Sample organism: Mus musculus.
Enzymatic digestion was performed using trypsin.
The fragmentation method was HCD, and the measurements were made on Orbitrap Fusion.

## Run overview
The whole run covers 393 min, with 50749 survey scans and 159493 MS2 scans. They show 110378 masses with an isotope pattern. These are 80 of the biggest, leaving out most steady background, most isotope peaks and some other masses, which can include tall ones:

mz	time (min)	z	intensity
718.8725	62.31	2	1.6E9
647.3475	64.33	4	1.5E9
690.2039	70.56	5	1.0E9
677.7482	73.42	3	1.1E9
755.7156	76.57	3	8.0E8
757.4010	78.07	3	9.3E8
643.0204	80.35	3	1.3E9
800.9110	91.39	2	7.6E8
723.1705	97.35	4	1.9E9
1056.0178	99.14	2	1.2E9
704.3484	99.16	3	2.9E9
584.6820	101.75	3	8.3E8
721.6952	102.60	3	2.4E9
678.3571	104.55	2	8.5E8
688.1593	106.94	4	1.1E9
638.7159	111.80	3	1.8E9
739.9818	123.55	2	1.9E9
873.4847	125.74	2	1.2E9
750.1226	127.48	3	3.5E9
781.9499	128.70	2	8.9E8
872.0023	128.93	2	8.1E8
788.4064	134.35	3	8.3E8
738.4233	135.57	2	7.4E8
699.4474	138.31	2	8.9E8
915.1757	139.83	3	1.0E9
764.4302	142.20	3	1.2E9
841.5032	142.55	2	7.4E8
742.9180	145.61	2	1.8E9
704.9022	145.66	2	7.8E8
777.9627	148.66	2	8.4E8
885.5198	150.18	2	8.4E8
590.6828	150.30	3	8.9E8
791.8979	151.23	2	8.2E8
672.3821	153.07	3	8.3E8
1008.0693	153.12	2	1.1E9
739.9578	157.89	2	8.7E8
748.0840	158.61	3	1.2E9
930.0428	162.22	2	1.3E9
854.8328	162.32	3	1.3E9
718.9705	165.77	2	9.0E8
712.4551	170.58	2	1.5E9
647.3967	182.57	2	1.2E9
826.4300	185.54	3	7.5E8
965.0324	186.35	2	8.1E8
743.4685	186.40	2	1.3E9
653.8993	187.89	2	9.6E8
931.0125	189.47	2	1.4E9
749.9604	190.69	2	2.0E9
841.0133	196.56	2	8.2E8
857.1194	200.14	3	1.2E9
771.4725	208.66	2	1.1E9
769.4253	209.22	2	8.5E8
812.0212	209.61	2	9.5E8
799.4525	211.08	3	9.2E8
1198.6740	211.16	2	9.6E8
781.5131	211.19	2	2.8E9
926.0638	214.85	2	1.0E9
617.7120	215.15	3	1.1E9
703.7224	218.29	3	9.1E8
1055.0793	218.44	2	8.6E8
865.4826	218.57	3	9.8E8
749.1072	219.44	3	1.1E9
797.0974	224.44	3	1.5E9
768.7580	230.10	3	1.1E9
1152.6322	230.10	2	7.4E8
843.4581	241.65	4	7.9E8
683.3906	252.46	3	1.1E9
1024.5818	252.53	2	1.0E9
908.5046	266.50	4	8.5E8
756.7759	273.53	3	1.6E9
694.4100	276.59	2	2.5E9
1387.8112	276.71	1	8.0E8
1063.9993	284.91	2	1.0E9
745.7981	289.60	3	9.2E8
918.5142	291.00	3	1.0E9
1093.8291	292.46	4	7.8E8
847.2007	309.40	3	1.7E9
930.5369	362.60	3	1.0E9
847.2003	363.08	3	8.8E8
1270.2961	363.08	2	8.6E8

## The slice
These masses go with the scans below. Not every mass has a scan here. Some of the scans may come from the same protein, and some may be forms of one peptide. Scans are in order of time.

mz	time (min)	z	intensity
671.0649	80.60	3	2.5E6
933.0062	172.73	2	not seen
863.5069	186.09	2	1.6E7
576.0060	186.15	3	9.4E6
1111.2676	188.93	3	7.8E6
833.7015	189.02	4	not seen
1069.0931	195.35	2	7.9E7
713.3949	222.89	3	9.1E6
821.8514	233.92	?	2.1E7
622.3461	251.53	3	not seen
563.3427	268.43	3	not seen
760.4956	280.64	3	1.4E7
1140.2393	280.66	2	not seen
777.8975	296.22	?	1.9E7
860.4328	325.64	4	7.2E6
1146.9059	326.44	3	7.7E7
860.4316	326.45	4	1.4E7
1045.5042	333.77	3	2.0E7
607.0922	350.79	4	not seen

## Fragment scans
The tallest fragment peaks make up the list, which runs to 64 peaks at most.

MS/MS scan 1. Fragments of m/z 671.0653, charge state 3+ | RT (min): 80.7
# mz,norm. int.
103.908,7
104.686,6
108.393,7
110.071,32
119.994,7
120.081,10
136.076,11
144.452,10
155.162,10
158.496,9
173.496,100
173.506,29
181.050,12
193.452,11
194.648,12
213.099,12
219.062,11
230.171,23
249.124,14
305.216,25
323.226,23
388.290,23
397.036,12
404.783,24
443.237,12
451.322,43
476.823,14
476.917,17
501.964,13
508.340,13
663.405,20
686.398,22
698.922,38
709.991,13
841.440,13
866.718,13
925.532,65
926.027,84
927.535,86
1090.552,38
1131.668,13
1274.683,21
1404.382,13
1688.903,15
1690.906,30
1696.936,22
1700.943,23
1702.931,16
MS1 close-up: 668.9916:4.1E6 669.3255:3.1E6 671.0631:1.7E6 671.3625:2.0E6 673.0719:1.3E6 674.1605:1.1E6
Candidate: (+304.21)-K(+304.21)AISSTEAVLNNR
Match probability: 0.90
Protein: RNA-binding protein 26 (Rbm26, Q6NZN0) (or a close relative)
Fragment assignments: 305.216 [cleaved tag], 404.783 [b2++], 663.405 [b7++], 686.398 [y6], 698.922 [b8++], 1090.552 [y10], 1274.683 [y12]

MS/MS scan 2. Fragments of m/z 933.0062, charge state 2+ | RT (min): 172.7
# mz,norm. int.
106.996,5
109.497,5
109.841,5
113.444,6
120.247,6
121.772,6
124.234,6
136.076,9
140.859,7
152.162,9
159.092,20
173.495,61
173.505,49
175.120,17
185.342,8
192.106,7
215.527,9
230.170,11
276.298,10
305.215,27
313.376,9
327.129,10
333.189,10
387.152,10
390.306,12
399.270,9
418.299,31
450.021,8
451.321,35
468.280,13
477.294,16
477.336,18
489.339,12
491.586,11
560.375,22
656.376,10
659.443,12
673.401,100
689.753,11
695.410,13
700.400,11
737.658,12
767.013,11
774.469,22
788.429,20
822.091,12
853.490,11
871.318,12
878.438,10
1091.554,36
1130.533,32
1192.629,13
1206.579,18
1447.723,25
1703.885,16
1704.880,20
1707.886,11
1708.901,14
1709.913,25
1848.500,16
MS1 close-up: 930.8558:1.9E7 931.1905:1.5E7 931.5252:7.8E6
Candidate: (+304.21)-LAAVDATMN(+0.98)QVLASR
Match probability: 0.99
Protein: a variant or close relative of Protein disulfide-isomerase A6 (Pdia6, Q922R8)
Fragment assignments: 175.120 [y1], 305.215 [cleaved tag], 333.189 [y3], 390.306 [a1], 418.299 [b1], 489.339 [b2], 560.375 [b3], 656.376 [y6-NH3], 659.443 [b4], 673.401 [y6], 774.469 [b5], 788.429 [y7], 1091.554 [y10], 1192.629 [b9], 1206.579 [y11], 1447.723 [y14]

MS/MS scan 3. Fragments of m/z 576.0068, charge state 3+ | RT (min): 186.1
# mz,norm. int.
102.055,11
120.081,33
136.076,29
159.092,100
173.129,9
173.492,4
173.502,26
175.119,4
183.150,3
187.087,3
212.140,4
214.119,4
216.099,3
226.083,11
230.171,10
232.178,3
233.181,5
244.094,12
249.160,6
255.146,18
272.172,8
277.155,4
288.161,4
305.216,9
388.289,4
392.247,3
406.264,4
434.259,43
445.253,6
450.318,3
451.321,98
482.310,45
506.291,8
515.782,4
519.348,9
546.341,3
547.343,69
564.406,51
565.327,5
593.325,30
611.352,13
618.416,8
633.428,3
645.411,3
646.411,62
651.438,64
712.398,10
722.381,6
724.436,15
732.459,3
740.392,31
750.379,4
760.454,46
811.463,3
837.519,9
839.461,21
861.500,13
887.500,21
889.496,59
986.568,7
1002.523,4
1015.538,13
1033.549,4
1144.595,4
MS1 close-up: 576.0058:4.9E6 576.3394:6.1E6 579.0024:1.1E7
Candidate: (+304.21)-ELVNEWSLK(+304.21)
Match probability: 0.99
Protein: Charged multivesicular body protein 3 (Chmp3, Q9CQ10)
Fragment assignments: 102.055 [Imm-E], 159.092 [Imm-W], 214.119 [internal VN], 216.099 [internal NE-CO], 226.083 [internal NE-H2O], 244.094 [internal NE], 305.216 [cleaved tag], 406.264 [a1], 434.259 [b1], 451.321 [y1], 519.348 [a2], 547.343 [b2], 564.406 [y2], 618.416 [a3], 633.428 [y3-H2O], 646.411 [b3], 651.438 [y3], 732.459 [a4], 760.454 [b4], 837.519 [y4], 861.500 [a5], 889.496 [b5], 1144.595 [b7-H2O]

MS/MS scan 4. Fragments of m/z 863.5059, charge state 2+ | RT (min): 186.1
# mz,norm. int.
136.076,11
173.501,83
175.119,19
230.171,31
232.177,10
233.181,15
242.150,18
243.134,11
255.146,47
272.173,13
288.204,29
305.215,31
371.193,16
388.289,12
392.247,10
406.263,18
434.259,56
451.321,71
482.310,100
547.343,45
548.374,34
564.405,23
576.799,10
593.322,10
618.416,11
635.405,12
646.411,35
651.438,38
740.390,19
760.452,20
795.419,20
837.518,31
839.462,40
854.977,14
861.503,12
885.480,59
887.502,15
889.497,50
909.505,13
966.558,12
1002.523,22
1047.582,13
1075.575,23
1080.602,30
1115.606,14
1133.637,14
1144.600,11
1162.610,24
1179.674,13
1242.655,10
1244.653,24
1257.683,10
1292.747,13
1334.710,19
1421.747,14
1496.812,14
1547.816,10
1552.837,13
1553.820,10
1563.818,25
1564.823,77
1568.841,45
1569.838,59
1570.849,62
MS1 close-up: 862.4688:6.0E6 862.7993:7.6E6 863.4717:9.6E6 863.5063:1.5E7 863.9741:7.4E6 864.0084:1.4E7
The same neutral mass as scan 3, at another charge and at about the same time. The peaks in common include that scan's b2, b3, b4, b5, y1, y2, y3 and y4.
Candidate: (+304.21)-ELVNEWSLK(+304.21)
Match probability: 0.99
Protein: Charged multivesicular body protein 3 (Chmp3, Q9CQ10)
Fragment assignments: 305.215 [cleaved tag], 406.263 [a1], 434.259 [b1], 451.321 [y1], 547.343 [b2], 564.405 [y2], 618.416 [a3], 646.411 [b3], 651.438 [y3], 760.452 [b4], 837.518 [y4], 861.503 [a5], 889.497 [b5], 966.558 [y5], 1047.582 [a6], 1075.575 [b6], 1080.602 [y6], 1144.600 [b7-H2O], 1162.610 [b7], 1179.674 [y7], 1257.683 [b8-H2O], 1292.747 [y8]
Likely interfering peptide: (+304.21)-SNSFVYLEPLPR (2+, m/z 863.48): 175.119 [y1], 272.173 [y2], 482.310 [y4], 593.322 [b3], 740.390 [b4], 839.462 [b5], 887.502 [y7], 1002.523 [b6], 1115.606 [b7], 1133.637 [y9], 1244.653 [b8], 1334.710 [y11]

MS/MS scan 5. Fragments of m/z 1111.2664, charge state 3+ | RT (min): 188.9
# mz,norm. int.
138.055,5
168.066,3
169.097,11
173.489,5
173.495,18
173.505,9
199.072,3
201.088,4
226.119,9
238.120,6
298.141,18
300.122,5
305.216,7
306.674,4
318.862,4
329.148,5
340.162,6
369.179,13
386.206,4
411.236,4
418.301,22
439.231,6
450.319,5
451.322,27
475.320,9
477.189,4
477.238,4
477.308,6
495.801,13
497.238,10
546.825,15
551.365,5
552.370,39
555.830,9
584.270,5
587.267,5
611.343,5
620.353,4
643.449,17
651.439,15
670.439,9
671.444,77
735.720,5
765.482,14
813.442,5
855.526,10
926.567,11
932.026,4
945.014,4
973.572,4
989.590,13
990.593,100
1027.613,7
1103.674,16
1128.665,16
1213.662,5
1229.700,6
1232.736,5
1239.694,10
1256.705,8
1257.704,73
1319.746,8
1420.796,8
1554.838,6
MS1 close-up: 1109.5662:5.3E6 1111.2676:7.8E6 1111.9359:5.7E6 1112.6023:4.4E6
Candidate: (+304.21)-LGPVPSATTEPAEAQSATSELPQNVTK(+304.21)
Match probability: 0.99
Protein: RNA-binding protein 26 (Rbm26, Q6NZN0)
Fragment assignments: 169.097 [internal PA], 201.088 [internal AE], 226.119 [internal PQ], 298.141 [internal EPA], 305.216 [cleaved tag], 329.148 [internal EAQ], 340.162 [internal PQN], 369.179 [internal PAEA], 418.301 [b1], 439.231 [internal PQNV], 451.322 [y1], 475.320 [b2], 495.801 [y6++], 497.238 [internal PAEAQ], 552.370 [y2], 584.270 [internal PAEAQS], 587.267 [internal PSATTE], 643.449 [a4], 651.439 [y3], 671.444 [b4], 765.482 [y4], 855.526 [b6], 926.567 [b7], 973.572 [y6-NH3], 990.593 [y6], 1027.613 [b8], 1103.674 [y7], 1128.665 [b9], 1239.694 [b10-H2O], 1257.704 [b10], 1319.746 [y9], 1420.796 [y10], 1554.838 [b13]

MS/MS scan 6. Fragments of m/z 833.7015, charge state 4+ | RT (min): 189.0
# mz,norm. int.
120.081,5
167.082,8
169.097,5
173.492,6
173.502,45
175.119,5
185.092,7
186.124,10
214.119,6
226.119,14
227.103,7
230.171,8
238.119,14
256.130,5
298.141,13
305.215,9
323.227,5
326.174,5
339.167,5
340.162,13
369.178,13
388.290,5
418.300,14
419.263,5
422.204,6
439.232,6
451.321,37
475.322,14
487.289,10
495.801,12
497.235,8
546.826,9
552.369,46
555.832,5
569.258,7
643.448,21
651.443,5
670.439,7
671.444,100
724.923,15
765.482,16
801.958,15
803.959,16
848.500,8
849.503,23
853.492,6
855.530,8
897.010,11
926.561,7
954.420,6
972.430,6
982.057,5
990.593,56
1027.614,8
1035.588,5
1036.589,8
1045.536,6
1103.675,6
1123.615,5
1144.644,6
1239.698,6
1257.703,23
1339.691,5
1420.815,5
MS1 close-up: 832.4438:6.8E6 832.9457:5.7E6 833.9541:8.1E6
Same neutral mass as scan 5, at another charge and at about the same time. The peaks in common include that scan's b10, y1, y2, y3, y4, y6, y6++ and y7.
Candidate: (+304.21)-LGPVPSATTEPAEAQSATSELPQNVTK(+304.21)
Match probability: 0.99
Protein: RNA-binding protein 26 (Rbm26, Q6NZN0)
Fragment assignments: 167.082 [internal PS-H2O], 169.097 [internal PA], 185.092 [internal PS], 186.124 [internal NV-CO], 214.119 [internal NV], 226.119 [internal PQ], 227.103 [internal EP], 238.119 [internal PSA-H2O], 256.130 [internal PSA], 298.141 [internal EPA], 305.215 [cleaved tag], 340.162 [internal PQN], 369.178 [internal PAEA], 418.300 [b1], 439.232 [internal PQNV], 451.321 [y1], 475.322 [b2], 487.289 [y6-NH3++], 495.801 [y6++], 497.235 [internal PAEAQ], 552.369 [y2], 643.448 [a4], 651.443 [y3], 671.444 [b4], 765.482 [y4], 855.530 [b6], 926.561 [b7], 990.593 [y6], 1027.614 [b8], 1103.675 [y7], 1239.698 [b10-H2O], 1257.703 [b10]

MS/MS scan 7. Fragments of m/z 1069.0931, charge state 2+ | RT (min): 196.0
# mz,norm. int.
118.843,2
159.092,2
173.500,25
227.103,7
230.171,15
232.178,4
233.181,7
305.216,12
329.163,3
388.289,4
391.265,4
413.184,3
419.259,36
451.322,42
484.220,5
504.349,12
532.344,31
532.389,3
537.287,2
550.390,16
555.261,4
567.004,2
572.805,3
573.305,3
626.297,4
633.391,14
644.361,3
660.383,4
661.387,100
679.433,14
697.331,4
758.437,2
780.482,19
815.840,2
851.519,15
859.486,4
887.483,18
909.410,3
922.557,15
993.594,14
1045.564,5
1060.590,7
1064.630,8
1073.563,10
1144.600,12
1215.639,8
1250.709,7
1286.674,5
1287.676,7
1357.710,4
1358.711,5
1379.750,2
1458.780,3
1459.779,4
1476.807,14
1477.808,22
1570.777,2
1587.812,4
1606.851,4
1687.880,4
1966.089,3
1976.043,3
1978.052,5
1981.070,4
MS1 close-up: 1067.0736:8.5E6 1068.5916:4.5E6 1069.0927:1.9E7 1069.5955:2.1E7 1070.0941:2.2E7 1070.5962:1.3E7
Candidate: (+304.21)-NLEPEWAAAATEVK(+304.21)
Match probability: 0.99
Protein: Protein disulfide-isomerase A6 (Pdia6, Q922R8)
Fragment assignments: 159.092 [Imm-W], 227.103 [internal EP], 305.216 [cleaved tag], 329.163 [internal WAA], 391.265 [a1], 413.184 [internal PEW], 419.259 [b1], 451.322 [y1], 484.220 [internal PEWA], 504.349 [a2], 532.344 [b2], 550.390 [y2], 555.261 [internal PEWAA], 626.297 [internal PEWAAA], 633.391 [a3], 644.361 [b3-NH3], 661.387 [b3], 679.433 [y3], 758.437 [b4], 780.482 [y4], 851.519 [y5], 859.486 [a5], 887.483 [b5], 922.557 [y6], 993.594 [y7], 1045.564 [a6], 1060.590 [p-NH3++], 1064.630 [y8], 1073.563 [b6], 1144.600 [b7], 1215.639 [b8], 1250.709 [y9], 1286.674 [b9], 1287.676 [b9 isotope], 1357.710 [b10], 1358.711 [b10 isotope], 1379.750 [y10], 1459.779 [y11-NH3], 1476.807 [y11], 1477.808 [y11 isotope], 1570.777 [b12-NH3], 1587.812 [b12]

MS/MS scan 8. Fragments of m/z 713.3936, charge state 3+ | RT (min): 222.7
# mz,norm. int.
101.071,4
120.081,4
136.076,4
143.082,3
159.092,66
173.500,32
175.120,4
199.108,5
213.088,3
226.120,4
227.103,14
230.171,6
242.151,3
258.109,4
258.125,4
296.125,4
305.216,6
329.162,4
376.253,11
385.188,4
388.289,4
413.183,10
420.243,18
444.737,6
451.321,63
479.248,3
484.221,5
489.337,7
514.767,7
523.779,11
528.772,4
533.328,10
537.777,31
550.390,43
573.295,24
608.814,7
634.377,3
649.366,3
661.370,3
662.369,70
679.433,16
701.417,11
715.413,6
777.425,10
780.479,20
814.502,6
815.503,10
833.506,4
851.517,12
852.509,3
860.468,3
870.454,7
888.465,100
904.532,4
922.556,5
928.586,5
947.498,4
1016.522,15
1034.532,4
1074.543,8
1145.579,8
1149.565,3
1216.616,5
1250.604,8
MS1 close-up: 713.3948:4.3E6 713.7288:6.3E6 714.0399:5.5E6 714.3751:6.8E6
Against scan 7, this peptide measures about 0.99 Da heavier. Recurring here: scan 7's y1, y2, y3, y4, y5 and y6. Shifted by that mass: scan 7's b1 to 420.243, b2 to 533.328, b3 to 662.369, b5 to 888.465, b6 to 1074.543.
Candidate: (+304.21)-N(+0.98)LEPEWAAAATEVK(+304.21)
Match probability: 0.99
Protein: Protein disulfide-isomerase A6 (Pdia6, Q922R8)
Fragment assignments: 143.082 [internal AA], 159.092 [Imm-W], 199.108 [internal EP-CO], 227.103 [internal EP], 258.125 [internal WA], 305.216 [cleaved tag], 329.162 [internal WAA], 413.183 [internal PEW], 420.243 [b1], 451.321 [y1], 484.221 [internal PEWA], 533.328 [b2], 550.390 [y2], 634.377 [a3], 662.369 [b3], 679.433 [y3], 780.479 [y4], 833.506 [y5-H2O], 851.517 [y5], 860.468 [a5], 870.454 [b5-H2O], 888.465 [b5], 922.556 [y6], 1074.543 [b6], 1145.579 [b7], 1216.616 [b8]

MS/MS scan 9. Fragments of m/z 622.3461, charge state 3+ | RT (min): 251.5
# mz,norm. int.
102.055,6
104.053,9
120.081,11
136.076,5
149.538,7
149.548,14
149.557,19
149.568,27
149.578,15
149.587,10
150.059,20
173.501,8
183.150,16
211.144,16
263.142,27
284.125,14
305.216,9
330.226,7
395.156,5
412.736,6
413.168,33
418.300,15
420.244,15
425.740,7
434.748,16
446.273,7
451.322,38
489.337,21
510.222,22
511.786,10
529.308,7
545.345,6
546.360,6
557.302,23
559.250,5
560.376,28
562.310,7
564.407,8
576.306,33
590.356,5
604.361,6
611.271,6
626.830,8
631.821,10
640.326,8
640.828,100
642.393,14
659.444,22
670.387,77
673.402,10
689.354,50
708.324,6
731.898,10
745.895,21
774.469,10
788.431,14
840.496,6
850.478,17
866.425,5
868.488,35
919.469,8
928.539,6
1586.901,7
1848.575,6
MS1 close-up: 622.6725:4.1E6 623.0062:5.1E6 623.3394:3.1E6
Same neutral mass as scan 2, at another charge, but 79 min later. Shared peaks include scan 2's b1, b2, b3, b4, b5, y6 and y7.
Candidate: (+304.21)-LAAVDATMN(+0.98)QVLASR
Match probability: 0.85
Protein: a variant or close relative of Protein disulfide-isomerase A6 (Pdia6, Q922R8)
Fragment assignments: 104.053 [Imm-M], 305.216 [cleaved tag], 418.300 [b1], 446.273 [y4], 489.337 [b2], 545.345 [y5], 560.376 [b3], 659.444 [b4], 673.402 [y6], 774.469 [b5], 788.431 [y7], 919.469 [y8], 928.539 [b7-H2O]

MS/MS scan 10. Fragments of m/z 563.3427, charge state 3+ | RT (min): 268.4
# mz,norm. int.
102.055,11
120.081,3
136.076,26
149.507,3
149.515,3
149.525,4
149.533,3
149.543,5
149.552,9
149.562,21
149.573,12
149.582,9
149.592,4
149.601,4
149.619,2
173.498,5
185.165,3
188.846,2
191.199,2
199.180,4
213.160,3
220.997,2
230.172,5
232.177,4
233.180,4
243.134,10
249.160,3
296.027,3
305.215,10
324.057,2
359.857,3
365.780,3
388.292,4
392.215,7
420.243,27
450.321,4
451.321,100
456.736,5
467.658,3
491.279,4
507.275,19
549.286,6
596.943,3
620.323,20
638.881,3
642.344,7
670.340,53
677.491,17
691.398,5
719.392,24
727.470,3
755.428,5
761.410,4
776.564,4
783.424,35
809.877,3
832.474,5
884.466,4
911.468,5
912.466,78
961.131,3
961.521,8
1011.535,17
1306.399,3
Candidate: (+304.21)-N(+0.98)SYLEVLLK(+304.21)
Match probability: 0.99
Protein: Protein disulfide-isomerase A6 (Pdia6, Q922R8)
Fragment assignments: 102.055 [Imm-E], 136.076 [Imm-Y], 185.165 [internal VL-CO], 213.160 [internal VL], 243.134 [internal LE], 305.215 [cleaved tag], 420.243 [b1], 451.321 [y1], 507.275 [b2], 642.344 [a3], 670.340 [b3], 677.491 [y3], 755.428 [a4], 776.564 [y4], 783.424 [b4], 884.466 [a5], 912.466 [b5], 1011.535 [b6]

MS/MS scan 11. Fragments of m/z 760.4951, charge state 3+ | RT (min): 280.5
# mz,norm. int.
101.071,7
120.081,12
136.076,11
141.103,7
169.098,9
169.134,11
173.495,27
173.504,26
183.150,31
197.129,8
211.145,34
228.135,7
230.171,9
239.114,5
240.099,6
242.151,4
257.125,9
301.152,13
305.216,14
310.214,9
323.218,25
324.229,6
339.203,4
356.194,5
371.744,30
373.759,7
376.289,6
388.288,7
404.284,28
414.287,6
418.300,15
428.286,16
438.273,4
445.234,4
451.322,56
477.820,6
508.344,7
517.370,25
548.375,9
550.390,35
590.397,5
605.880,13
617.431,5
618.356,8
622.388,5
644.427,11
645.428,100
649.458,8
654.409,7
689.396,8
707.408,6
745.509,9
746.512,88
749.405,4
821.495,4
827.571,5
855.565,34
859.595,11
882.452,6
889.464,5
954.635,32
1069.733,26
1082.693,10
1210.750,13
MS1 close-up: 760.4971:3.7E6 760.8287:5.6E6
Candidate: (+304.21)-VIQPLVQQPILPVVK(+304.21)
Match probability: 0.99
Protein: RNA-binding protein 26 (Rbm26, Q6NZN0)
Fragment assignments: 101.071 [Imm-Q], 169.134 [internal PV-CO], 183.150 [internal PL-CO], 197.129 [internal PV], 211.145 [internal PL], 228.135 [internal VQ], 242.151 [internal IQ], 257.125 [internal QQ], 305.216 [cleaved tag], 310.214 [internal PLV], 324.229 [internal PIL], 339.203 [internal IQP], 356.194 [internal VQQ], 373.759 [y4++], 376.289 [a1], 404.284 [b1], 438.273 [internal QPLV], 451.322 [y1], 517.370 [b2], 550.390 [y2], 617.431 [a3], 645.428 [b3], 649.458 [y3], 746.512 [y4], 827.571 [a5], 855.565 [b5], 859.595 [y5], 954.635 [b6], 1069.733 [y7], 1082.693 [b7], 1210.750 [b8]

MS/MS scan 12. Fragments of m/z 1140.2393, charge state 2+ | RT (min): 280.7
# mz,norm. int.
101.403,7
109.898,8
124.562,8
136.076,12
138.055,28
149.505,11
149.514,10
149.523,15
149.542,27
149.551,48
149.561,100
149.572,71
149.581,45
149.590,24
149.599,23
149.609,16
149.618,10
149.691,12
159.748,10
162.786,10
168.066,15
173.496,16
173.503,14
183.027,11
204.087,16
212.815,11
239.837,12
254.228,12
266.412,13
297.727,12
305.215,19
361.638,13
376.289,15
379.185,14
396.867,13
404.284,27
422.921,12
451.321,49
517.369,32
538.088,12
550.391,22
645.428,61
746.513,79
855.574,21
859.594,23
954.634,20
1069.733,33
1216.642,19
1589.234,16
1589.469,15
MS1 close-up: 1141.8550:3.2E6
The same neutral mass as scan 11, at another charge and at about the same time. Shared peaks include that scan's b3, b5, b6, y1, y2, y4, y5 and y7.
Candidate: (+304.21)-VIQPLVQQPILPVVK(+304.21)
Match probability: 0.99
Protein: RNA-binding protein 26 (Rbm26, Q6NZN0)
Fragment assignments: 305.215 [cleaved tag], 376.289 [a1], 404.284 [b1], 451.321 [y1], 517.369 [b2], 550.391 [y2], 645.428 [b3], 746.513 [y4], 855.574 [b5], 859.594 [y5], 954.634 [b6], 1069.733 [y7]

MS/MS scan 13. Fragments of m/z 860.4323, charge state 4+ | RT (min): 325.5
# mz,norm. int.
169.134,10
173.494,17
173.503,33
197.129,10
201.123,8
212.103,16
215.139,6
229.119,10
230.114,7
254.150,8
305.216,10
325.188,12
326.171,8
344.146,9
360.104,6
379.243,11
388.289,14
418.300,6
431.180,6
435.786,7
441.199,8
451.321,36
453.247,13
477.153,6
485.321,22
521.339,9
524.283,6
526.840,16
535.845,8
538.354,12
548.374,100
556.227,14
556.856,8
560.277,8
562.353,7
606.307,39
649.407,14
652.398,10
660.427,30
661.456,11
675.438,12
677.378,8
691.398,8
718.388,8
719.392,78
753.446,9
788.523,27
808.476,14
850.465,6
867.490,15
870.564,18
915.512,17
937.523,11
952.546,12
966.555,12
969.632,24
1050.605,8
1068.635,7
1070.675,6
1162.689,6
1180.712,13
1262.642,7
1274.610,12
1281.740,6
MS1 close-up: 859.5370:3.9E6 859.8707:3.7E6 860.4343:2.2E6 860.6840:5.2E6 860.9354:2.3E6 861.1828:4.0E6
Candidate: (+304.21)-DGELPVEDDIDLSDVELDDLEK(+304.21)DEL
Match probability: 0.90
Protein: Protein disulfide-isomerase A6 (Pdia6, Q922R8)
Fragment assignments: 305.216 [cleaved tag], 606.307 [b3], 691.398 [a4], 719.392 [b4], 808.476 [y4], 915.512 [b6], 937.523 [y5], 1050.605 [y6], 1262.642 [y8-H2O], 1274.610 [b9]

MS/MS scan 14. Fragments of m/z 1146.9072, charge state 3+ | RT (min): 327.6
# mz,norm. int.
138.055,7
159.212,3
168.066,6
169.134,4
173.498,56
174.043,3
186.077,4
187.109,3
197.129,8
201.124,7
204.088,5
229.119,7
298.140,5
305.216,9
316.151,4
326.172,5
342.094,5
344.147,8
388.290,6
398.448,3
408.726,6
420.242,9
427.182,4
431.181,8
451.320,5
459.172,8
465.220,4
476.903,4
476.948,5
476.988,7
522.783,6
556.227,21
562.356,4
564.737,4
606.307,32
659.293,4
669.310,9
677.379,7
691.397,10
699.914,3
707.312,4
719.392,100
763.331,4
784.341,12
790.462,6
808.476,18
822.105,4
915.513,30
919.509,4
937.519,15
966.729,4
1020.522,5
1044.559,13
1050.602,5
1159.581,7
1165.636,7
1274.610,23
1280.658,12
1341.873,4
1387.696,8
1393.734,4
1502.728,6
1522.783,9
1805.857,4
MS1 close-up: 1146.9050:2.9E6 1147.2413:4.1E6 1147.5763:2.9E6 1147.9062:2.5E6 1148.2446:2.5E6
Same neutral mass as scan 13, in a different charge state, but 2 min later. Recurring here: that scan's b3, b4, b6, b9, y4, y5 and y6.
Candidate: (+304.21)-DGELPVEDDIDLSDVELDDLEK(+304.21)DEL
Match probability: 0.99
Protein: Protein disulfide-isomerase A6 (Pdia6, Q922R8)
Fragment assignments: 169.134 [internal PV-CO], 197.129 [internal PV], 201.124 [internal LS], 229.119 [internal VE], 298.140 [internal DLS-H2O], 305.216 [cleaved tag], 316.151 [internal DLS], 326.172 [internal PVE], 344.147 [internal VED], 420.242 [b1], 431.181 [internal DLSD], 459.172 [internal VEDD], 556.227 [internal PVEDD], 562.356 [internal EK(+304.21)], 606.307 [b3], 669.310 [internal PVEDDI], 677.379 [internal EK(+304.21)D], 691.397 [a4], 719.392 [b4], 790.462 [y4-H2O], 808.476 [y4], 915.513 [b6], 919.509 [y5-H2O], 937.519 [y5], 1044.559 [b7], 1050.602 [y6], 1159.581 [b8], 1165.636 [y7], 1274.610 [b9], 1280.658 [y8], 1387.696 [b10], 1393.734 [y9], 1502.728 [b11], 1522.783 [y10]

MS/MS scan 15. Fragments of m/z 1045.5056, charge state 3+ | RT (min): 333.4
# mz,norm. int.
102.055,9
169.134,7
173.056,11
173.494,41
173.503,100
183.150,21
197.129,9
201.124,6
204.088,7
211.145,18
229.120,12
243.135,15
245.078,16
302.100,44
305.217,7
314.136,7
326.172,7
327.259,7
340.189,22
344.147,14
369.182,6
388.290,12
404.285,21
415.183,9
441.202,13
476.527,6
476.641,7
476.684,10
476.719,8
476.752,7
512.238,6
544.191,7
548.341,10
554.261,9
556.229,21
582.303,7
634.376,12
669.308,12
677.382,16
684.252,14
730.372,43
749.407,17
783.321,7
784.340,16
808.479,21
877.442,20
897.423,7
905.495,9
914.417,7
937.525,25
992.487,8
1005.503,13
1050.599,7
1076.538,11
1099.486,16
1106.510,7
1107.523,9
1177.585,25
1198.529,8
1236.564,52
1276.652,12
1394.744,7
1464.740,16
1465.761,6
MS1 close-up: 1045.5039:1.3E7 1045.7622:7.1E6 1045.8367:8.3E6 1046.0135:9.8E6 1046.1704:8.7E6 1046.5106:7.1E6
Relative to scan 14, this peptide measures about 304.20 Da lighter. The peaks in common include that scan's y4, y5 and y6. Shifted by that mass: scan 14's b3 to 302.100, b4 to 415.183, b11 to 1198.529.
Candidate: DGELPVEDDIDLSDVELDDLEK(+304.21)DEL
Match probability: 0.90
Protein: Protein disulfide-isomerase A6 (Pdia6, Q922R8)
Fragment assignments: 102.055 [Imm-E], 173.056 [b2], 243.135 [y2-H2O], 302.100 [b3], 305.217 [cleaved tag], 415.183 [b4], 512.238 [b5], 808.479 [y4], 937.525 [y5], 1050.599 [y6], 1198.529 [b11]

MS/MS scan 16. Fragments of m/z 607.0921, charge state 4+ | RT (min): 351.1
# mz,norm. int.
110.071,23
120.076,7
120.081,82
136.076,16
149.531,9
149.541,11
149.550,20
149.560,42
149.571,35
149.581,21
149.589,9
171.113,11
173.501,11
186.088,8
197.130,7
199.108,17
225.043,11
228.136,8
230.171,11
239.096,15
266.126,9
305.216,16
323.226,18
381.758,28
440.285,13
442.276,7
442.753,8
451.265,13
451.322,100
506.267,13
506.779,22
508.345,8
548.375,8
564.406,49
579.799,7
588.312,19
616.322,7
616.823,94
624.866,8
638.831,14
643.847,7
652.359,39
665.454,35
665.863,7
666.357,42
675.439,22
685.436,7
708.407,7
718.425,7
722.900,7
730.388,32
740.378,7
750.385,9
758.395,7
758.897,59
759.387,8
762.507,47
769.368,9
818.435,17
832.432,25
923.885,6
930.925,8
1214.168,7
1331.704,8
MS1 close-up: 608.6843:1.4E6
Candidate: (+304.21)-HQSLGGQYGVQGFPTIK(+304.21)
Match probability: 0.99
Protein: Protein disulfide-isomerase A6 (Pdia6, Q922R8)
Fragment assignments: 110.071 [Imm-H], 120.081 [Imm-F], 136.076 [Imm-Y], 171.113 [internal LG], 186.088 [internal GQ], 199.108 [internal PT], 228.136 [internal VQ], 305.216 [cleaved tag], 381.758 [y4++], 442.276 [b1], 442.753 [b6++], 451.322 [y1], 506.779 [b7++], 564.406 [y2], 579.799 [b8-NH3++], 588.312 [b8++], 616.823 [b9++], 665.454 [y3], 666.357 [b10++], 730.388 [b11++], 750.385 [b12-NH3++], 758.897 [b12++], 762.507 [y4], 832.432 [b13++], 1331.704 [b10]

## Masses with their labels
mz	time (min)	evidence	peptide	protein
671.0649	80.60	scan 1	(+304.21)-K(+304.21)AISSTEAVLNNR	Rbm26 (or a close relative)
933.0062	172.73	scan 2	(+304.21)-LAAVDATMN(+0.98)QVLASR	a variant or close relative of Pdia6
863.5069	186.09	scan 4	(+304.21)-ELVNEWSLK(+304.21)	Chmp3
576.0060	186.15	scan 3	(+304.21)-ELVNEWSLK(+304.21)	Chmp3
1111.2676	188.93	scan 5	(+304.21)-LGPVPSATTEPAEAQSATSELPQNVTK(+304.21)	Rbm26
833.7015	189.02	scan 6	(+304.21)-LGPVPSATTEPAEAQSATSELPQNVTK(+304.21)	Rbm26
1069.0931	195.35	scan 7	(+304.21)-NLEPEWAAAATEVK(+304.21)	Pdia6
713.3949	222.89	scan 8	(+304.21)-N(+0.98)LEPEWAAAATEVK(+304.21)	Pdia6
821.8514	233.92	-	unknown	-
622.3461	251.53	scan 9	(+304.21)-LAAVDATMN(+0.98)QVLASR	a variant or close relative of Pdia6
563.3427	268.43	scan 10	(+304.21)-N(+0.98)SYLEVLLK(+304.21)	Pdia6
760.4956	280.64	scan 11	(+304.21)-VIQPLVQQPILPVVK(+304.21)	Rbm26
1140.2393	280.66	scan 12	(+304.21)-VIQPLVQQPILPVVK(+304.21)	Rbm26
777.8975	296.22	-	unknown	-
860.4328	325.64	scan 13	(+304.21)-DGELPVEDDIDLSDVELDDLEK(+304.21)DEL	Pdia6
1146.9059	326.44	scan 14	(+304.21)-DGELPVEDDIDLSDVELDDLEK(+304.21)DEL	Pdia6
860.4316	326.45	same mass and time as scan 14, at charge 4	(+304.21)-DGELPVEDDIDLSDVELDDLEK(+304.21)DEL	Pdia6
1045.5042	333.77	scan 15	DGELPVEDDIDLSDVELDDLEK(+304.21)DEL	Pdia6
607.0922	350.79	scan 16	(+304.21)-HQSLGGQYGVQGFPTIK(+304.21)	Pdia6

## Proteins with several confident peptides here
- Scans 1, 5, 6, 11 and 12: 3 peptides of RNA-binding protein 26 (Rbm26, Q6NZN0). These scans cover residues 590-602, 624-638 and 645-671 of its 1012 residues. 1 of the peptides could also come from a close relative.
- Scans 2, 7, 8, 9, 10, 13, 14, 15 and 16: 5 peptides of Protein disulfide-isomerase A6 (Pdia6, Q922R8) or of its close relatives.